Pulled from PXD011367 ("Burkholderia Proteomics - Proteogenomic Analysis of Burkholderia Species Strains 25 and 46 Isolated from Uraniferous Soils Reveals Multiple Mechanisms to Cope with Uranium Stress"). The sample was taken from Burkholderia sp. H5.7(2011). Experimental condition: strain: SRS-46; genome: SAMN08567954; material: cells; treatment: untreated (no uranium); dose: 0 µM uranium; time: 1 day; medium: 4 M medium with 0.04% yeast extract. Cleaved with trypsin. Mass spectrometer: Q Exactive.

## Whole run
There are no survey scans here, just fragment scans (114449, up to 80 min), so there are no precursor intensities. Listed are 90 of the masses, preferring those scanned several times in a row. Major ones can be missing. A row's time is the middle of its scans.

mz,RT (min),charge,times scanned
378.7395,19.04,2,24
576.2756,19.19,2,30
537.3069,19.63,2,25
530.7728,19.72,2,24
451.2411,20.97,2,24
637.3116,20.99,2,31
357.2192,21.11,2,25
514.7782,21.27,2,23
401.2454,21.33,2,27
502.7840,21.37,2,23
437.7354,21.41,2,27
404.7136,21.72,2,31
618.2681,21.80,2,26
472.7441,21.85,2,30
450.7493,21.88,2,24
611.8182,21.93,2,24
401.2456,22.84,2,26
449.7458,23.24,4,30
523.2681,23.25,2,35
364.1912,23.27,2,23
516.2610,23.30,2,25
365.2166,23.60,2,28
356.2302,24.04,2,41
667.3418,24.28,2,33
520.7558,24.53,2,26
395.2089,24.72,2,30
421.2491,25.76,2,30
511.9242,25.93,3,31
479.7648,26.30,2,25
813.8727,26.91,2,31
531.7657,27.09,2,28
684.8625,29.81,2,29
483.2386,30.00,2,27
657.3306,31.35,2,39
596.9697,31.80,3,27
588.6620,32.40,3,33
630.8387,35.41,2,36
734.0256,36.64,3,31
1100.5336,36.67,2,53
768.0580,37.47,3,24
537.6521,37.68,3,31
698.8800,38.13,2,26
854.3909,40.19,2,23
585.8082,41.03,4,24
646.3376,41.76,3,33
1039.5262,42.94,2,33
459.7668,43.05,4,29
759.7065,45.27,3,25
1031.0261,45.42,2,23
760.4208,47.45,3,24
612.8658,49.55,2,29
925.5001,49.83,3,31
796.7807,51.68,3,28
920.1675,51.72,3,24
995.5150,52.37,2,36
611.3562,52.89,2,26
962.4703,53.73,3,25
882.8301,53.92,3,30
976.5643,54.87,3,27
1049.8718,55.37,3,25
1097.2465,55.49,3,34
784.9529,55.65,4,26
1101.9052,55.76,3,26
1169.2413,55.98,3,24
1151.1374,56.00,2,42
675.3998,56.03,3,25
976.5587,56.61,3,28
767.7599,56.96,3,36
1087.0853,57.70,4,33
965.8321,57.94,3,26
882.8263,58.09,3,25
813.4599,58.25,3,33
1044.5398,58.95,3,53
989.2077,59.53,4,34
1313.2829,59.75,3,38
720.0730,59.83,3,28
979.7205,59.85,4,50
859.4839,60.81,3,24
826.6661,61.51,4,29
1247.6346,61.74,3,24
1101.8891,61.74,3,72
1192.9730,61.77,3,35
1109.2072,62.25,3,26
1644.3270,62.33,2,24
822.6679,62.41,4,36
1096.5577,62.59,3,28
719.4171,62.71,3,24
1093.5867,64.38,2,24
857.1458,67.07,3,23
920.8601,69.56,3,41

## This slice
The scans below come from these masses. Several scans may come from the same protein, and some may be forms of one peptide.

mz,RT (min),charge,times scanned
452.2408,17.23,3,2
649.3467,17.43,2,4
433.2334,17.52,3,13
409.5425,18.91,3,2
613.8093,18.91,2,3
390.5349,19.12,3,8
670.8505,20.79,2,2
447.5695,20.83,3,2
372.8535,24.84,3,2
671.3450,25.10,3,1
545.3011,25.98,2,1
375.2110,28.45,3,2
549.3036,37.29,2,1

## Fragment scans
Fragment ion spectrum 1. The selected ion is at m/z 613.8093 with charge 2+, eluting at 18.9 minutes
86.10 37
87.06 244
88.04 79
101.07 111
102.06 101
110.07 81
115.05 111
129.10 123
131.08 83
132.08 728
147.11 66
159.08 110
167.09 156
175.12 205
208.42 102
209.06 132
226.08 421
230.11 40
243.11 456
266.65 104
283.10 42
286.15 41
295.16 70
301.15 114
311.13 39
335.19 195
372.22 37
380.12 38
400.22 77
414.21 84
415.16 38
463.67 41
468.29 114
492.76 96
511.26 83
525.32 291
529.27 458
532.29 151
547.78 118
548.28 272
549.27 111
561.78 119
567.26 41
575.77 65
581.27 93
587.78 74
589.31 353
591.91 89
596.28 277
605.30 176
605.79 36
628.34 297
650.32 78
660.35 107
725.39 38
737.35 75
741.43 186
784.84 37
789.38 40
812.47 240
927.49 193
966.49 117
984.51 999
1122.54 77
Candidate: NQGDALVH(+57.02)STK (90%)
Fragment annotation: 86.10: imm(L/I), 87.06: a1, 88.04: imm(D), 101.07: imm(Q), 110.07: imm(H), 129.10: y1-H2O, 147.11: y1, 226.08: b2-NH3, 243.11: b2, 283.10: b3-NH3, 335.19: y3, 415.16: b4, 492.76: y9^2, 511.26: y4-H2O, 529.27: y4, 547.78: y10-H2O^2, 548.28: y10-NH3^2, 581.27: b6-H2O, 605.30: p-NH3^2, 628.34: y5, 741.43: y6, 812.47: y7, 927.49: y8, 984.51: y9

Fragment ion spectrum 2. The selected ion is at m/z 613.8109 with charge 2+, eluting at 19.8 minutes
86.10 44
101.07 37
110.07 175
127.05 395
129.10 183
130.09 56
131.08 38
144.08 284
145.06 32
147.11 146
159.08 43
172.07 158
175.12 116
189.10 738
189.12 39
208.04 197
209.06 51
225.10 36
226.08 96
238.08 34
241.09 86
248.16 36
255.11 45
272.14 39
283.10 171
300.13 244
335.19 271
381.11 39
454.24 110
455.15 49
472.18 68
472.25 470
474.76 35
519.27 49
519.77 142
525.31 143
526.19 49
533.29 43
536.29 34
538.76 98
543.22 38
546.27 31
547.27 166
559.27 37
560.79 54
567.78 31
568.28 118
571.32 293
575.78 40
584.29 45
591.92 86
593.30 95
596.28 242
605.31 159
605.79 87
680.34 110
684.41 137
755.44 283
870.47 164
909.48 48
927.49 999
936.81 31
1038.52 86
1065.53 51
Candidate: (+57.02)-NQGDALVHSTK (80%)
Fragment annotation: 86.10: imm(L/I), 101.07: imm(Q), 110.07: imm(H), 129.10: y1-H2O, 130.09: y1-NH3, 144.08: a1, 147.11: y1, 172.07: b1, 225.10: int(HS), 248.16: y2, 272.14: a2, 283.10: b2-NH3, 300.13: b2, 335.19: y3, 454.24: y4-H2O, 455.15: b4-NH3, 472.18: b4, 472.25: y4, 519.27: y10-H2O^2, 519.77: y10-NH3^2, 526.19: b5-NH3, 543.22: b5, 571.32: y5, 684.41: y6, 755.44: y7, 870.47: y8, 909.48: y9-H2O, 927.49: y9, 1038.52: y10-NH3

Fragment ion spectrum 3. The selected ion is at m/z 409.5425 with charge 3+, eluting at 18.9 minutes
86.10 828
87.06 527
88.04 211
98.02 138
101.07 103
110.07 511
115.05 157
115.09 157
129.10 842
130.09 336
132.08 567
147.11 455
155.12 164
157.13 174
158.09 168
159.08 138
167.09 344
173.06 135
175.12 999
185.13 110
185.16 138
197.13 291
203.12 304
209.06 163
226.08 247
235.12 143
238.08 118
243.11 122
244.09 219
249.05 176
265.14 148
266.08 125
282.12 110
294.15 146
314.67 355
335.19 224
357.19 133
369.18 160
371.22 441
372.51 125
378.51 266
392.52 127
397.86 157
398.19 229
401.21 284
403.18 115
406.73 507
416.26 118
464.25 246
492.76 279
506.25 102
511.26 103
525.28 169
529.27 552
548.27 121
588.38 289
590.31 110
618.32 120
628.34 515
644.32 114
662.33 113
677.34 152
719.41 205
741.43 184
The same neutral mass as scan 1, at another charge and at about the same time. Recurring here: scan 1's b2, y1, y3, y4, y5, y6 and y9^2.
Candidate: NQGDALVH(+57.02)STK (90%)
Fragment annotation: 86.10: imm(L/I), 87.06: a1, 88.04: imm(D), 101.07: imm(Q), 110.07: imm(H), 129.10: y1-H2O, 130.09: y1-NH3, 147.11: y1, 157.13: int(AL-CO), 173.06: int(GD), 185.13: int(AL), 226.08: b2-NH3, 243.11: b2, 244.09: int(GDA), 265.14: y4^2, 282.12: b3-H2O, 294.15: int(VH(+57.02)), 314.67: y5^2, 335.19: y3, 371.22: y6^2, 406.73: y7^2, 464.25: y8^2, 492.76: y9^2, 511.26: y4-H2O, 529.27: y4, 548.27: y10-NH3^2, 628.34: y5, 741.43: y6

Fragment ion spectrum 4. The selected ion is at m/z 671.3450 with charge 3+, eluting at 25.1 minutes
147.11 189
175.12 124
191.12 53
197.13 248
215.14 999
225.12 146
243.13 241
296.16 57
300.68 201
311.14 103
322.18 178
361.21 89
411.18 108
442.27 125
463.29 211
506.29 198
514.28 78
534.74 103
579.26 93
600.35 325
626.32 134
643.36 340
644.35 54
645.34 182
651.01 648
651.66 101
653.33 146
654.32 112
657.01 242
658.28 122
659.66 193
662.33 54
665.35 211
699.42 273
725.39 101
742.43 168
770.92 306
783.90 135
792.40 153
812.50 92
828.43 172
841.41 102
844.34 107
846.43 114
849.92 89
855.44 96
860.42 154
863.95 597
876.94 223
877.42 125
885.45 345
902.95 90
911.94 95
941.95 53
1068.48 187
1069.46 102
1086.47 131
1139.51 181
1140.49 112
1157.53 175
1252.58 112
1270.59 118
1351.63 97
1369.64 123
Candidate: ELADSRNQGDALVHSTK(+43.01)K (80%)
Fragment annotation: 147.11: y1, 215.14: a2, 225.12: b2-H2O, 243.13: b2, 296.16: b3-H2O, 322.18: y5^2, 411.18: b4-H2O, 506.29: y4, 534.74: b10-H2O^2, 579.26: b11^2, 626.32: y5-NH3, 643.36: y5, 654.32: b6-H2O, 662.33: y12-NH3^2, 665.35: p-H2O^3, 725.39: y6-NH3, 742.43: y6, 783.90: y14-NH3^2, 792.40: y14^2, 841.41: y15-NH3^2, 849.92: y15^2, 876.94: y16-NH3^2, 885.45: y16^2, 1068.48: b10-H2O, 1069.46: b10-NH3, 1086.47: b10, 1139.51: b11-H2O, 1140.49: b11-NH3, 1157.53: b11, 1252.58: b12-H2O, 1270.59: b12

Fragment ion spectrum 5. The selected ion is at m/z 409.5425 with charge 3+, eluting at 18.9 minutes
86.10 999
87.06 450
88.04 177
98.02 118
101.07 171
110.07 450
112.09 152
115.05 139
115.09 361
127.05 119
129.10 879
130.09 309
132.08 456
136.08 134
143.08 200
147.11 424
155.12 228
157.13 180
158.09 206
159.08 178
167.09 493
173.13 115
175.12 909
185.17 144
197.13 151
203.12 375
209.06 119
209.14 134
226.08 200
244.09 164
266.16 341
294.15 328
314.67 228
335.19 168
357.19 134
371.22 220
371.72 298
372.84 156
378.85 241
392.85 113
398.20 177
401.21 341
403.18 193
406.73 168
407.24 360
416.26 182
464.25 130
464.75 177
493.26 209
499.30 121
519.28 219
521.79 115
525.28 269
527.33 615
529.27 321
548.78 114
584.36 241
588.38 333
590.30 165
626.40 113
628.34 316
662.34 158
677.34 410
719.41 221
The same precursor as scan 3 and at about the same time. Shared peaks include that scan's y1, y3, y4, y5, y5^2, y6^2, y7^2 and y8^2.
Candidate: NQGDALVH(+57.02)STK (90%)
Fragment annotation: 86.10: imm(L/I), 87.06: a1, 88.04: imm(D), 101.07: imm(Q), 110.07: imm(H), 129.10: y1-H2O, 130.09: y1-NH3, 147.11: y1, 226.08: b2-NH3, 244.09: int(GDA), 314.67: y5^2, 335.19: y3, 371.22: y6^2, 406.73: y7^2, 464.25: y8^2, 529.27: y4, 628.34: y5

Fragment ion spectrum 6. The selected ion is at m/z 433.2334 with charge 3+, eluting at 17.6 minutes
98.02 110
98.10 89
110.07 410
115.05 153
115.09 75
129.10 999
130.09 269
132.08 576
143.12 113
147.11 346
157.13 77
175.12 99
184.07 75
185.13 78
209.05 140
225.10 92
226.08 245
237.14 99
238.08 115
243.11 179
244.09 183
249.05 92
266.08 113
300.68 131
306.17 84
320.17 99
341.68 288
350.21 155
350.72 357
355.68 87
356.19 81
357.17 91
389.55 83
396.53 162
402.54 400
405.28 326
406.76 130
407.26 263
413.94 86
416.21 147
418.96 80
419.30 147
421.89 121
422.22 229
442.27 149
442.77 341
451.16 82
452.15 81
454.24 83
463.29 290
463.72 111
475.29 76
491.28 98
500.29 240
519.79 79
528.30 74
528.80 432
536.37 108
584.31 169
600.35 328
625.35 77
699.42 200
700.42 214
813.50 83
Compared with scan 3, this peptide measures about 71.07 Da heavier. Recurring here: scan 3's b2 and y1. Moved by the same mass, divided by the ion's charge: scan 3's y4 to 600.35 (y5 here), y4^2 to 300.68 (y5^2 here), y5 to 699.42 (y6 here), y5^2 to 350.21 (y6^2 here), y6^2 to 406.76 (y7^2 here).
Candidate: NQGDALVHSTKK (99%)
Fragment annotation: 110.07: imm(H), 129.10: y1-H2O, 130.09: y1-NH3, 147.11: y1, 225.10: b2-H2O, 226.08: b2-NH3, 243.11: b2, 244.09: int(GDA), 300.68: y5^2, 350.21: y6^2, 406.76: y7^2, 442.27: y8^2, 454.24: int(HSTK), 463.29: y4, 519.79: y10-NH3^2, 528.30: y10^2, 600.35: y5, 699.42: y6

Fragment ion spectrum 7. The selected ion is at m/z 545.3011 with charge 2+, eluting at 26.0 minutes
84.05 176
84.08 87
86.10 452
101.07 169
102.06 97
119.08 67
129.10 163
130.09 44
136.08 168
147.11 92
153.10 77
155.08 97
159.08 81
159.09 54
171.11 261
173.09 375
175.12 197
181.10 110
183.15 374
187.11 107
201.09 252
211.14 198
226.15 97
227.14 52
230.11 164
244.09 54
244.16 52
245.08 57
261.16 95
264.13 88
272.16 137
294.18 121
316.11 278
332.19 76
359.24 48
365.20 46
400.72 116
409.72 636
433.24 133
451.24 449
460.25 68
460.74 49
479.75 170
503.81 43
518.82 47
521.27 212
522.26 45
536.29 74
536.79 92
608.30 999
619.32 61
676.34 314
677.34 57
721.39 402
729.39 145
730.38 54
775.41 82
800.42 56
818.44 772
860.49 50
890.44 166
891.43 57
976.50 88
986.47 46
Candidate: LGTPLSSSATR (98%)
Fragment annotation: 86.10: imm(L/I), 153.10: b2-H2O, 155.08: int(AT-H2O), 159.08: int(GT), 171.11: b2, 173.09: int(AT), 175.12: y1, 183.15: int(PL-CO), 211.14: int(PL), 244.16: a3, 272.16: b3, 400.72: y8-H2O^2, 409.72: y8^2, 451.24: y9-H2O^2, 460.25: y9^2, 479.75: y10-H2O^2, 521.27: y5, 536.79: p-NH3^2, 608.30: y6, 721.39: y7, 818.44: y8, 976.50: y10
Probably co-isolated: AEDVGWTANK (2+), giving 147.11: y1, 201.09: b2, 261.16: y2, 316.11: b3, 332.19: y3, 433.24: y4, 619.32: y5, 676.34: y6, 775.41: y7, 890.44: y8

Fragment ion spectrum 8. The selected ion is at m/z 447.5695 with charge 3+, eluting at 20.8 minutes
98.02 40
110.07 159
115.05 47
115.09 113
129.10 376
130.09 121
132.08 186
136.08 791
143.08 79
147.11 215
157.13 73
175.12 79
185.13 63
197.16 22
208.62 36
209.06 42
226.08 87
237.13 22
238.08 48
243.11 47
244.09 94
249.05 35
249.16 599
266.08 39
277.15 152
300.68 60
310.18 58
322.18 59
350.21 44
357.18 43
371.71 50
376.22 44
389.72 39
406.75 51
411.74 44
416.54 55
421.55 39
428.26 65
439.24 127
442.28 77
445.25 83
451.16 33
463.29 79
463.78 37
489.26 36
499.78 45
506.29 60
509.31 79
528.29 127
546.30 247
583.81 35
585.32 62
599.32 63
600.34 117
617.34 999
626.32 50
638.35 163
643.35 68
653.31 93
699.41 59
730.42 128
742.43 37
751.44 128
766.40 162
Candidate: NQGDALVHSTK(+43.01)K (35%)
Fragment annotation: 110.07: imm(H), 129.10: y1-H2O, 130.09: y1-NH3, 147.11: y1, 226.08: b2-NH3, 243.11: b2, 322.18: y5^2, 371.71: y6^2, 428.26: y7^2, 463.78: y8^2, 489.26: y4-NH3, 506.29: y4, 626.32: y5-NH3, 643.35: y5, 742.43: y6

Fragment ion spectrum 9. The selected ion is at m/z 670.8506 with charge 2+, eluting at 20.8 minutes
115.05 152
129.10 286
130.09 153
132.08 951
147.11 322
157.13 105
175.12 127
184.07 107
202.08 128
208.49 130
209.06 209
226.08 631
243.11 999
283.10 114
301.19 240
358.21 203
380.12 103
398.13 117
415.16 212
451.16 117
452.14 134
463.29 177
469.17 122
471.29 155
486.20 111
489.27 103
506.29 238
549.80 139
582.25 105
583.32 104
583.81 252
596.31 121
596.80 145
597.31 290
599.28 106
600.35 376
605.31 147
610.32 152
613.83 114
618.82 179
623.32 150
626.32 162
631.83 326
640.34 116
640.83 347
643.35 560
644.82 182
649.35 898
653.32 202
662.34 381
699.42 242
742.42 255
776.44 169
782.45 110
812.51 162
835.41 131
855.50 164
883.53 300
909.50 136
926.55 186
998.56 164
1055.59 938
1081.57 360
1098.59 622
Compared with scan 6, this peptide measures about 43.01 Da heavier. The peaks in common include scan 6's b2 and y1. Shifted by that mass, divided by the ion's charge: scan 6's y4 to 506.29, y5 to 643.35, y6 to 742.42, y10^2 to 549.80.
Candidate: NQGDALVHSTK(+43.01)K (90%)
Fragment annotation: 129.10: y1-H2O, 130.09: y1-NH3, 147.11: y1, 226.08: b2-NH3, 243.11: b2, 283.10: b3-NH3, 301.19: y2-NH3, 398.13: b4-NH3, 415.16: b4, 469.17: b5-NH3, 486.20: b5, 489.27: y4-NH3, 506.29: y4, 549.80: y10^2, 582.25: b6-NH3, 599.28: b6, 605.31: y11-NH3^2, 613.83: y11^2, 626.32: y5-NH3, 643.35: y5, 662.34: p-NH3^2, 742.42: y6, 835.41: b8, 855.50: y7, 926.55: y8, 1081.57: y10-NH3, 1098.59: y10

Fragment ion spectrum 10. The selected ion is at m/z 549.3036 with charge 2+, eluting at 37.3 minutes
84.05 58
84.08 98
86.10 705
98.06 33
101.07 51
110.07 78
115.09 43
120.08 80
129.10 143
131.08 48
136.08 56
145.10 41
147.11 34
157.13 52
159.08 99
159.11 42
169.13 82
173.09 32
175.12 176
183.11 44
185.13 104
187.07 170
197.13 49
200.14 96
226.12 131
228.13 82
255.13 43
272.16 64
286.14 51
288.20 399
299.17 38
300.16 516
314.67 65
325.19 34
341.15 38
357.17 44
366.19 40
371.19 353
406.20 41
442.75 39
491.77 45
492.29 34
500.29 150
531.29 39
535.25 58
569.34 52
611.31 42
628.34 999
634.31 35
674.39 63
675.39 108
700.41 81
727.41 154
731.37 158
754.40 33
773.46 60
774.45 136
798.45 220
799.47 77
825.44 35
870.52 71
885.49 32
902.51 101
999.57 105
Candidate: DALAVPGADLR (99%)
Fragment annotation: 86.10: imm(L/I), 157.13: int(AL-CO), 159.08: a2, 169.13: int(VP-CO), 175.12: y1, 185.13: int(AL), 187.07: b2, 197.13: int(VP), 226.12: int(PGA), 272.16: a3, 288.20: y2, 300.16: b3, 314.67: y6^2, 325.19: int(AVPG), 341.15: int(PGAD), 357.17: int(GADL), 371.19: b4, 531.29: y5, 611.31: y6-NH3, 628.34: y6, 727.41: y7, 798.45: y8

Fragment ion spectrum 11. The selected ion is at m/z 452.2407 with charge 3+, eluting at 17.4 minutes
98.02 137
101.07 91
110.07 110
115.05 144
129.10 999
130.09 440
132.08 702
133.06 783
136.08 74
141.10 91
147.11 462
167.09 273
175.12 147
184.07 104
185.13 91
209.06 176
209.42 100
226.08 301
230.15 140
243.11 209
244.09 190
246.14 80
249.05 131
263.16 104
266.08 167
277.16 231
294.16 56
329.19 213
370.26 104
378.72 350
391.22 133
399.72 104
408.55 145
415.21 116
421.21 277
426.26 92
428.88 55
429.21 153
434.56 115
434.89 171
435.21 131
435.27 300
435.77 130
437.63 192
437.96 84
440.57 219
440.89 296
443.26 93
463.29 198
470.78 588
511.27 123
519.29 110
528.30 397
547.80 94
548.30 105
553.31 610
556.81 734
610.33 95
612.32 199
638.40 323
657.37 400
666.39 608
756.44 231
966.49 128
Relative to scan 6, this peptide measures about 57.02 Da heavier. Recurring here: that scan's b2, y1 and y4. Moved by the same mass, divided by the ion's charge: that scan's y5 to 657.37, y5^2 to 329.19, y6 to 756.44, y6^2 to 378.72, y8^2 to 470.78.
Candidate: NQGDALVH(+57.02)STKK (90%)
Fragment annotation: 101.07: imm(Q), 110.07: imm(H), 129.10: y1-H2O, 130.09: y1-NH3, 147.11: y1, 226.08: b2-NH3, 243.11: b2, 244.09: int(GDA), 329.19: y5^2, 378.72: y6^2, 426.26: y7-H2O^2, 463.29: y4, 470.78: y8^2, 511.27: int(H(+57.02)STK), 519.29: y9-H2O^2, 528.30: y9^2, 547.80: y10-H2O^2, 548.30: y10-H2O^2+i, 556.81: y10^2, 612.32: y11-NH3^2, 657.37: y5, 756.44: y6

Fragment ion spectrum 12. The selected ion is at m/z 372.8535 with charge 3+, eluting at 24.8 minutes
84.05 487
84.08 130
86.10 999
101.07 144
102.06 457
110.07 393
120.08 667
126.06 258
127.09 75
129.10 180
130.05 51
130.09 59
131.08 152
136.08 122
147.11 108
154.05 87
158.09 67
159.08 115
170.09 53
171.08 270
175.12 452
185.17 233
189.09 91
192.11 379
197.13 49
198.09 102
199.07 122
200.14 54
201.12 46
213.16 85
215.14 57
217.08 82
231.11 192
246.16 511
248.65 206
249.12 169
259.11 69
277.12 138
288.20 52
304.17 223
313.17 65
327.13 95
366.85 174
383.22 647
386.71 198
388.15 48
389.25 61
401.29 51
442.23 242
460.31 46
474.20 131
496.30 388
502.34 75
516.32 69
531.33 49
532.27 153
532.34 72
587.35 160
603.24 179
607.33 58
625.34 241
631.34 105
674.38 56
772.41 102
Candidate: QSEFELHAR (99%)
Fragment annotation: 84.05: imm(E-H2O), 86.10: imm(L/I), 101.07: a1, 102.06: imm(E), 110.07: imm(H), 120.08: imm(F), 158.09: y1-NH3, 175.12: y1, 189.09: int(SE-CO), 192.11: y3^2, 198.09: b2-H2O, 199.07: b2-NH3, 217.08: int(SE), 246.16: y2, 248.65: y4^2, 249.12: int(EF-CO), 259.11: int(EF-H2O), 277.12: int(EF), 304.17: y5-H2O^2, 313.17: y5^2, 327.13: b3-H2O, 366.85: p-H2O^3, 383.22: y3, 386.71: y6^2, 442.23: y7-H2O^2, 474.20: b4-H2O, 496.30: y4, 603.24: b5-H2O, 607.33: y5-H2O, 625.34: y5, 772.41: y6

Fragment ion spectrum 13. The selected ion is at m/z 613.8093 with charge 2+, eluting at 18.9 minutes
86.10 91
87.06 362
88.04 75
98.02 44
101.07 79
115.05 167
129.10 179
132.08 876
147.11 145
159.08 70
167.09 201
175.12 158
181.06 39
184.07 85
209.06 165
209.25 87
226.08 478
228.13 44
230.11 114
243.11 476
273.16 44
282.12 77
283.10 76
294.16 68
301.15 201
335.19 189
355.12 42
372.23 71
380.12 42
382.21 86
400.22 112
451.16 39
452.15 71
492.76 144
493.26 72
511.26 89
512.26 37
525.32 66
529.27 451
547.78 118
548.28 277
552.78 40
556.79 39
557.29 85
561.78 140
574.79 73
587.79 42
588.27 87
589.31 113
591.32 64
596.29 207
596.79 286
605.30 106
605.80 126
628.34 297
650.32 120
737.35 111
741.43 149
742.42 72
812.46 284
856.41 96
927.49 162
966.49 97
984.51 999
Same precursor as scan 1 and at about the same time. The peaks in common include that scan's y3, y4, y5, y6, y7, y8, y9 and y9^2.
Candidate: NQGDALVH(+57.02)STK (90%)
Fragment annotation: 86.10: imm(L/I), 87.06: a1, 88.04: imm(D), 101.07: imm(Q), 129.10: y1-H2O, 147.11: y1, 226.08: b2-NH3, 243.11: b2, 282.12: b3-H2O, 283.10: b3-NH3, 294.16: int(VH(+57.02)), 335.19: y3, 492.76: y9^2, 511.26: y4-H2O, 529.27: y4, 547.78: y10-H2O^2, 548.28: y10-NH3^2, 556.79: y10^2, 605.30: p-NH3^2, 605.80: p-NH3^2+i, 628.34: y5, 741.43: y6, 812.46: y7, 927.49: y8, 966.49: y9-H2O, 984.51: y9

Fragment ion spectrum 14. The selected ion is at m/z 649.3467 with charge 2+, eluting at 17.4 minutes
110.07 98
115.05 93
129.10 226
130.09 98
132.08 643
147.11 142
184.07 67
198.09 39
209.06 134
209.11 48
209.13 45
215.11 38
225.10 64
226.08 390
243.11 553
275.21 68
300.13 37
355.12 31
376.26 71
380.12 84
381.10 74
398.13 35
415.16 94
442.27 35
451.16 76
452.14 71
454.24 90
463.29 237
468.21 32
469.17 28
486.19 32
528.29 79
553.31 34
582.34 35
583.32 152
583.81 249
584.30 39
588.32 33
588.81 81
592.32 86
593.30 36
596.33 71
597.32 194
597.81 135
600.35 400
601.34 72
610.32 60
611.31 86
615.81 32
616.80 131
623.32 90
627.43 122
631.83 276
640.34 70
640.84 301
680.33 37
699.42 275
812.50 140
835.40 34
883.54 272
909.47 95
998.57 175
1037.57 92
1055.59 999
The same neutral mass as scan 6, in a different charge state and at about the same time. The peaks in common include that scan's b2, y1, y4, y5, y6, y8^2 and y10^2.
Candidate: NQGDALVHSTKK (99%)
Fragment annotation: 110.07: imm(H), 129.10: y1-H2O, 130.09: y1-NH3, 147.11: y1, 215.11: a2, 225.10: b2-H2O, 226.08: b2-NH3, 243.11: b2, 275.21: y2, 300.13: b3, 376.26: y3, 398.13: b4-NH3, 415.16: b4, 442.27: y8^2, 454.24: int(HSTK), 463.29: y4, 469.17: b5-NH3, 486.19: b5, 528.29: y10^2, 582.34: y5-H2O, 583.32: y5-NH3, 583.81: y11-NH3^2, 592.32: y11^2, 600.35: y5, 640.34: p-H2O^2, 640.84: p-NH3^2, 680.33: b7-H2O, 699.42: y6, 812.50: y7, 835.40: b8, 883.54: y8, 998.57: y9, 1037.57: y10-H2O, 1055.59: y10

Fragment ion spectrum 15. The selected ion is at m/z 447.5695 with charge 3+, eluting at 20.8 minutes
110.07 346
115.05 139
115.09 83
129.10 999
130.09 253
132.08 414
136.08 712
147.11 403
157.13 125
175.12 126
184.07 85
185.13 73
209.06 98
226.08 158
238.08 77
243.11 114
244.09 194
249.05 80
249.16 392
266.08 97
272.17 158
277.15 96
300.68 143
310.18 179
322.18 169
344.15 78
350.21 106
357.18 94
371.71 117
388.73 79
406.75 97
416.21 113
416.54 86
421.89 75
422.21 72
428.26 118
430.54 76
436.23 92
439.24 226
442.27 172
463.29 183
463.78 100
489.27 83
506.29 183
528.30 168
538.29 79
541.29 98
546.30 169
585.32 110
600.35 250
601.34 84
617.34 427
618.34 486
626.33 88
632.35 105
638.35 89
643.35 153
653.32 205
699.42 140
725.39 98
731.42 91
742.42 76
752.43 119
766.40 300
The same neutral mass as scan 9, at another charge and at about the same time. Recurring here: scan 9's b2, y1, y4, y5 and y6.
Candidate: NQGDALVHSTK(+43.01)K (70%); alternatively (+43.01)-NQGDALVHSTKK (10%)
The site of the modification is ambiguous.
Fragment annotation for the leading candidate: 110.07: imm(H), 129.10: y1-H2O, 130.09: y1-NH3, 147.11: y1, 226.08: b2-NH3, 243.11: b2, 244.09: int(GDA), 322.18: y5^2, 357.18: int(GDAL), 371.71: y6^2, 428.26: y7^2, 463.78: y8^2, 489.27: y4-NH3, 506.29: y4, 541.29: y10-NH3^2, 626.33: y5-NH3, 643.35: y5, 725.39: y6-NH3, 742.42: y6

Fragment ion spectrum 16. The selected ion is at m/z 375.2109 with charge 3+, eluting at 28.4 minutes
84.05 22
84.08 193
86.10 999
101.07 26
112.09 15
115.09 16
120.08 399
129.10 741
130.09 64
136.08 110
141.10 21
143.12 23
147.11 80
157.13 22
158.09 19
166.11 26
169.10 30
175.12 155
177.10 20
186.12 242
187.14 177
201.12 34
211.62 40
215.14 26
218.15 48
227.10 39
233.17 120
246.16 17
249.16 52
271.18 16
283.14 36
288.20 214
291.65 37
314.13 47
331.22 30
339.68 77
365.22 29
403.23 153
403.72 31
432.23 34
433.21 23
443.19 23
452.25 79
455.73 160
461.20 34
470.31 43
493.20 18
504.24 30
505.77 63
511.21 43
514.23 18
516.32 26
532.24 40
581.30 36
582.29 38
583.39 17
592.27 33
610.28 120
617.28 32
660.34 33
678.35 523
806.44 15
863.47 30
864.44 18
Candidate: LFGKPESFAK (99%)
Fragment annotation: 84.05: imm(E-H2O), 84.08: imm(K-NH3), 86.10: imm(L/I), 120.08: imm(F), 129.10: y1-H2O, 130.09: y1-NH3, 147.11: y1, 186.12: int(GK), 201.12: y2-NH3, 218.15: y2, 227.10: int(PE), 233.17: a2, 314.13: int(PES), 339.68: y6^2, 365.22: y3, 403.72: y7^2, 432.23: y8^2, 452.25: y4, 461.20: int(PESF), 505.77: y9^2, 532.24: int(PESFA), 581.30: y5, 660.34: y6-H2O, 678.35: y6, 806.44: y7, 863.47: y8

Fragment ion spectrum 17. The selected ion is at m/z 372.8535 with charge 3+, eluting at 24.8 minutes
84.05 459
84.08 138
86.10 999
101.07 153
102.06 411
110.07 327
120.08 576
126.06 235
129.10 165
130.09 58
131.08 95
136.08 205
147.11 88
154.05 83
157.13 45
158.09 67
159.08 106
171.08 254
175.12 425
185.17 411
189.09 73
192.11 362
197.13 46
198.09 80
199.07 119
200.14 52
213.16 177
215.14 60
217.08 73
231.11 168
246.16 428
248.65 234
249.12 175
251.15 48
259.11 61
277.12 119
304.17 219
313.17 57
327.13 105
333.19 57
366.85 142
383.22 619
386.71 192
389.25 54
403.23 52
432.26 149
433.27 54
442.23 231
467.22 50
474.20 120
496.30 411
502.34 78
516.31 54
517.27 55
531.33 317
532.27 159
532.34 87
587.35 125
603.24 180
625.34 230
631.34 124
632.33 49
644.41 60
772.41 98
The same precursor as scan 12 and at about the same time. Recurring here: scan 12's y3, y3^2, y4, y4^2, y5, y5^2, y6 and y6^2.
Candidate: QSEFELHAR (99%)
Fragment annotation: 84.05: imm(E-H2O), 86.10: imm(L/I), 101.07: a1, 102.06: imm(E), 110.07: imm(H), 120.08: imm(F), 158.09: y1-NH3, 175.12: y1, 189.09: int(SE-CO), 192.11: y3^2, 198.09: b2-H2O, 199.07: b2-NH3, 217.08: int(SE), 246.16: y2, 248.65: y4^2, 249.12: int(EF-CO), 251.15: int(LH), 259.11: int(EF-H2O), 277.12: int(EF), 304.17: y5-H2O^2, 313.17: y5^2, 327.13: b3-H2O, 366.85: p-H2O^3, 383.22: y3, 386.71: y6^2, 442.23: y7-H2O^2, 474.20: b4-H2O, 496.30: y4, 603.24: b5-H2O, 625.34: y5, 772.41: y6

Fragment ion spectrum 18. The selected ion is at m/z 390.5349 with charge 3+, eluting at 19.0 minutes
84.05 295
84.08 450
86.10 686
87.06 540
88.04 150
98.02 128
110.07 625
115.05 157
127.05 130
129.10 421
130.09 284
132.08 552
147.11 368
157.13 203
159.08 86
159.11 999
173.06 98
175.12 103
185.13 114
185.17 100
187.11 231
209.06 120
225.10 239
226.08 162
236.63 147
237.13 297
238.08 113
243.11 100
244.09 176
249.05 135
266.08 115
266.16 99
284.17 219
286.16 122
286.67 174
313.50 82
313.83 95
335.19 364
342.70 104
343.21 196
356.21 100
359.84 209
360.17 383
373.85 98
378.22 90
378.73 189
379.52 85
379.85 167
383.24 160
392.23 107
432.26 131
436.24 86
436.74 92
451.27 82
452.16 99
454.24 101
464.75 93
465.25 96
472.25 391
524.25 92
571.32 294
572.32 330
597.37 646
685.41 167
Against scan 1, this peptide measures about 57.02 Da lighter. Recurring here: scan 1's b2, y1 and y3. Shifted by that mass: that scan's y4 to 472.25, y5 to 571.32.
Candidate: NQGDALVHSTK (99%)
Fragment annotation: 84.05: imm(Q-NH3), 84.08: imm(K-NH3), 86.10: imm(L/I), 87.06: a1, 88.04: imm(D), 110.07: imm(H), 129.10: y1-H2O, 130.09: y1-NH3, 147.11: y1, 225.10: b2-H2O, 226.08: b2-NH3, 236.63: y4^2, 243.11: b2, 244.09: int(GDA), 286.16: y5^2, 335.19: y3, 342.70: y6^2, 378.22: y7^2, 454.24: y4-H2O, 472.25: y4, 571.32: y5

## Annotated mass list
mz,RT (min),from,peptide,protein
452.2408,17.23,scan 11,NQGDALVH(+57.02)STKK,dnaK
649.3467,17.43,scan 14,NQGDALVHSTKK,dnaK
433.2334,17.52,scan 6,NQGDALVHSTKK,dnaK
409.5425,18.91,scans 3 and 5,NQGDALVH(+57.02)STK,dnaK
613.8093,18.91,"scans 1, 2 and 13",NQGDALVH(+57.02)STK,dnaK
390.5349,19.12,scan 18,NQGDALVHSTK,dnaK
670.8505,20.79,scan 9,NQGDALVHSTK(+43.01)K,dnaK
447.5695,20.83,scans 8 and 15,NQGDALVHSTK(+43.01)K (uncertain),"dnaK, if the peptide is right"
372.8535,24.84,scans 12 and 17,QSEFELHAR,purT
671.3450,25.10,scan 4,ELADSRNQGDALVHSTK(+43.01)K (uncertain),"dnaK, if the peptide is right"
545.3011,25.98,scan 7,LGTPLSSSATR,purT
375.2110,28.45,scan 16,LFGKPESFAK,purT
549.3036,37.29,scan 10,DALAVPGADLR,purT

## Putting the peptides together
- Scans 1, 3, 5, 6, 9, 11, 13, 14 and 18: 2 peptides of Chaperone protein DnaK (dnaK, P42373, Burkholderia cepacia). These scans cover residues 538-549 of its 650 residues. Scans 2, 4, 8 and 15 may belong here too.
- Scans 7, 10, 12, 16 and 17: 4 peptides of Formate-dependent phosphoribosylglycinamide formyltransferase (purT, A0ABM6NP09, Burkholderia cepacia). These scans cover residues 7-17, 307-315 and 351-371 of its 404 residues.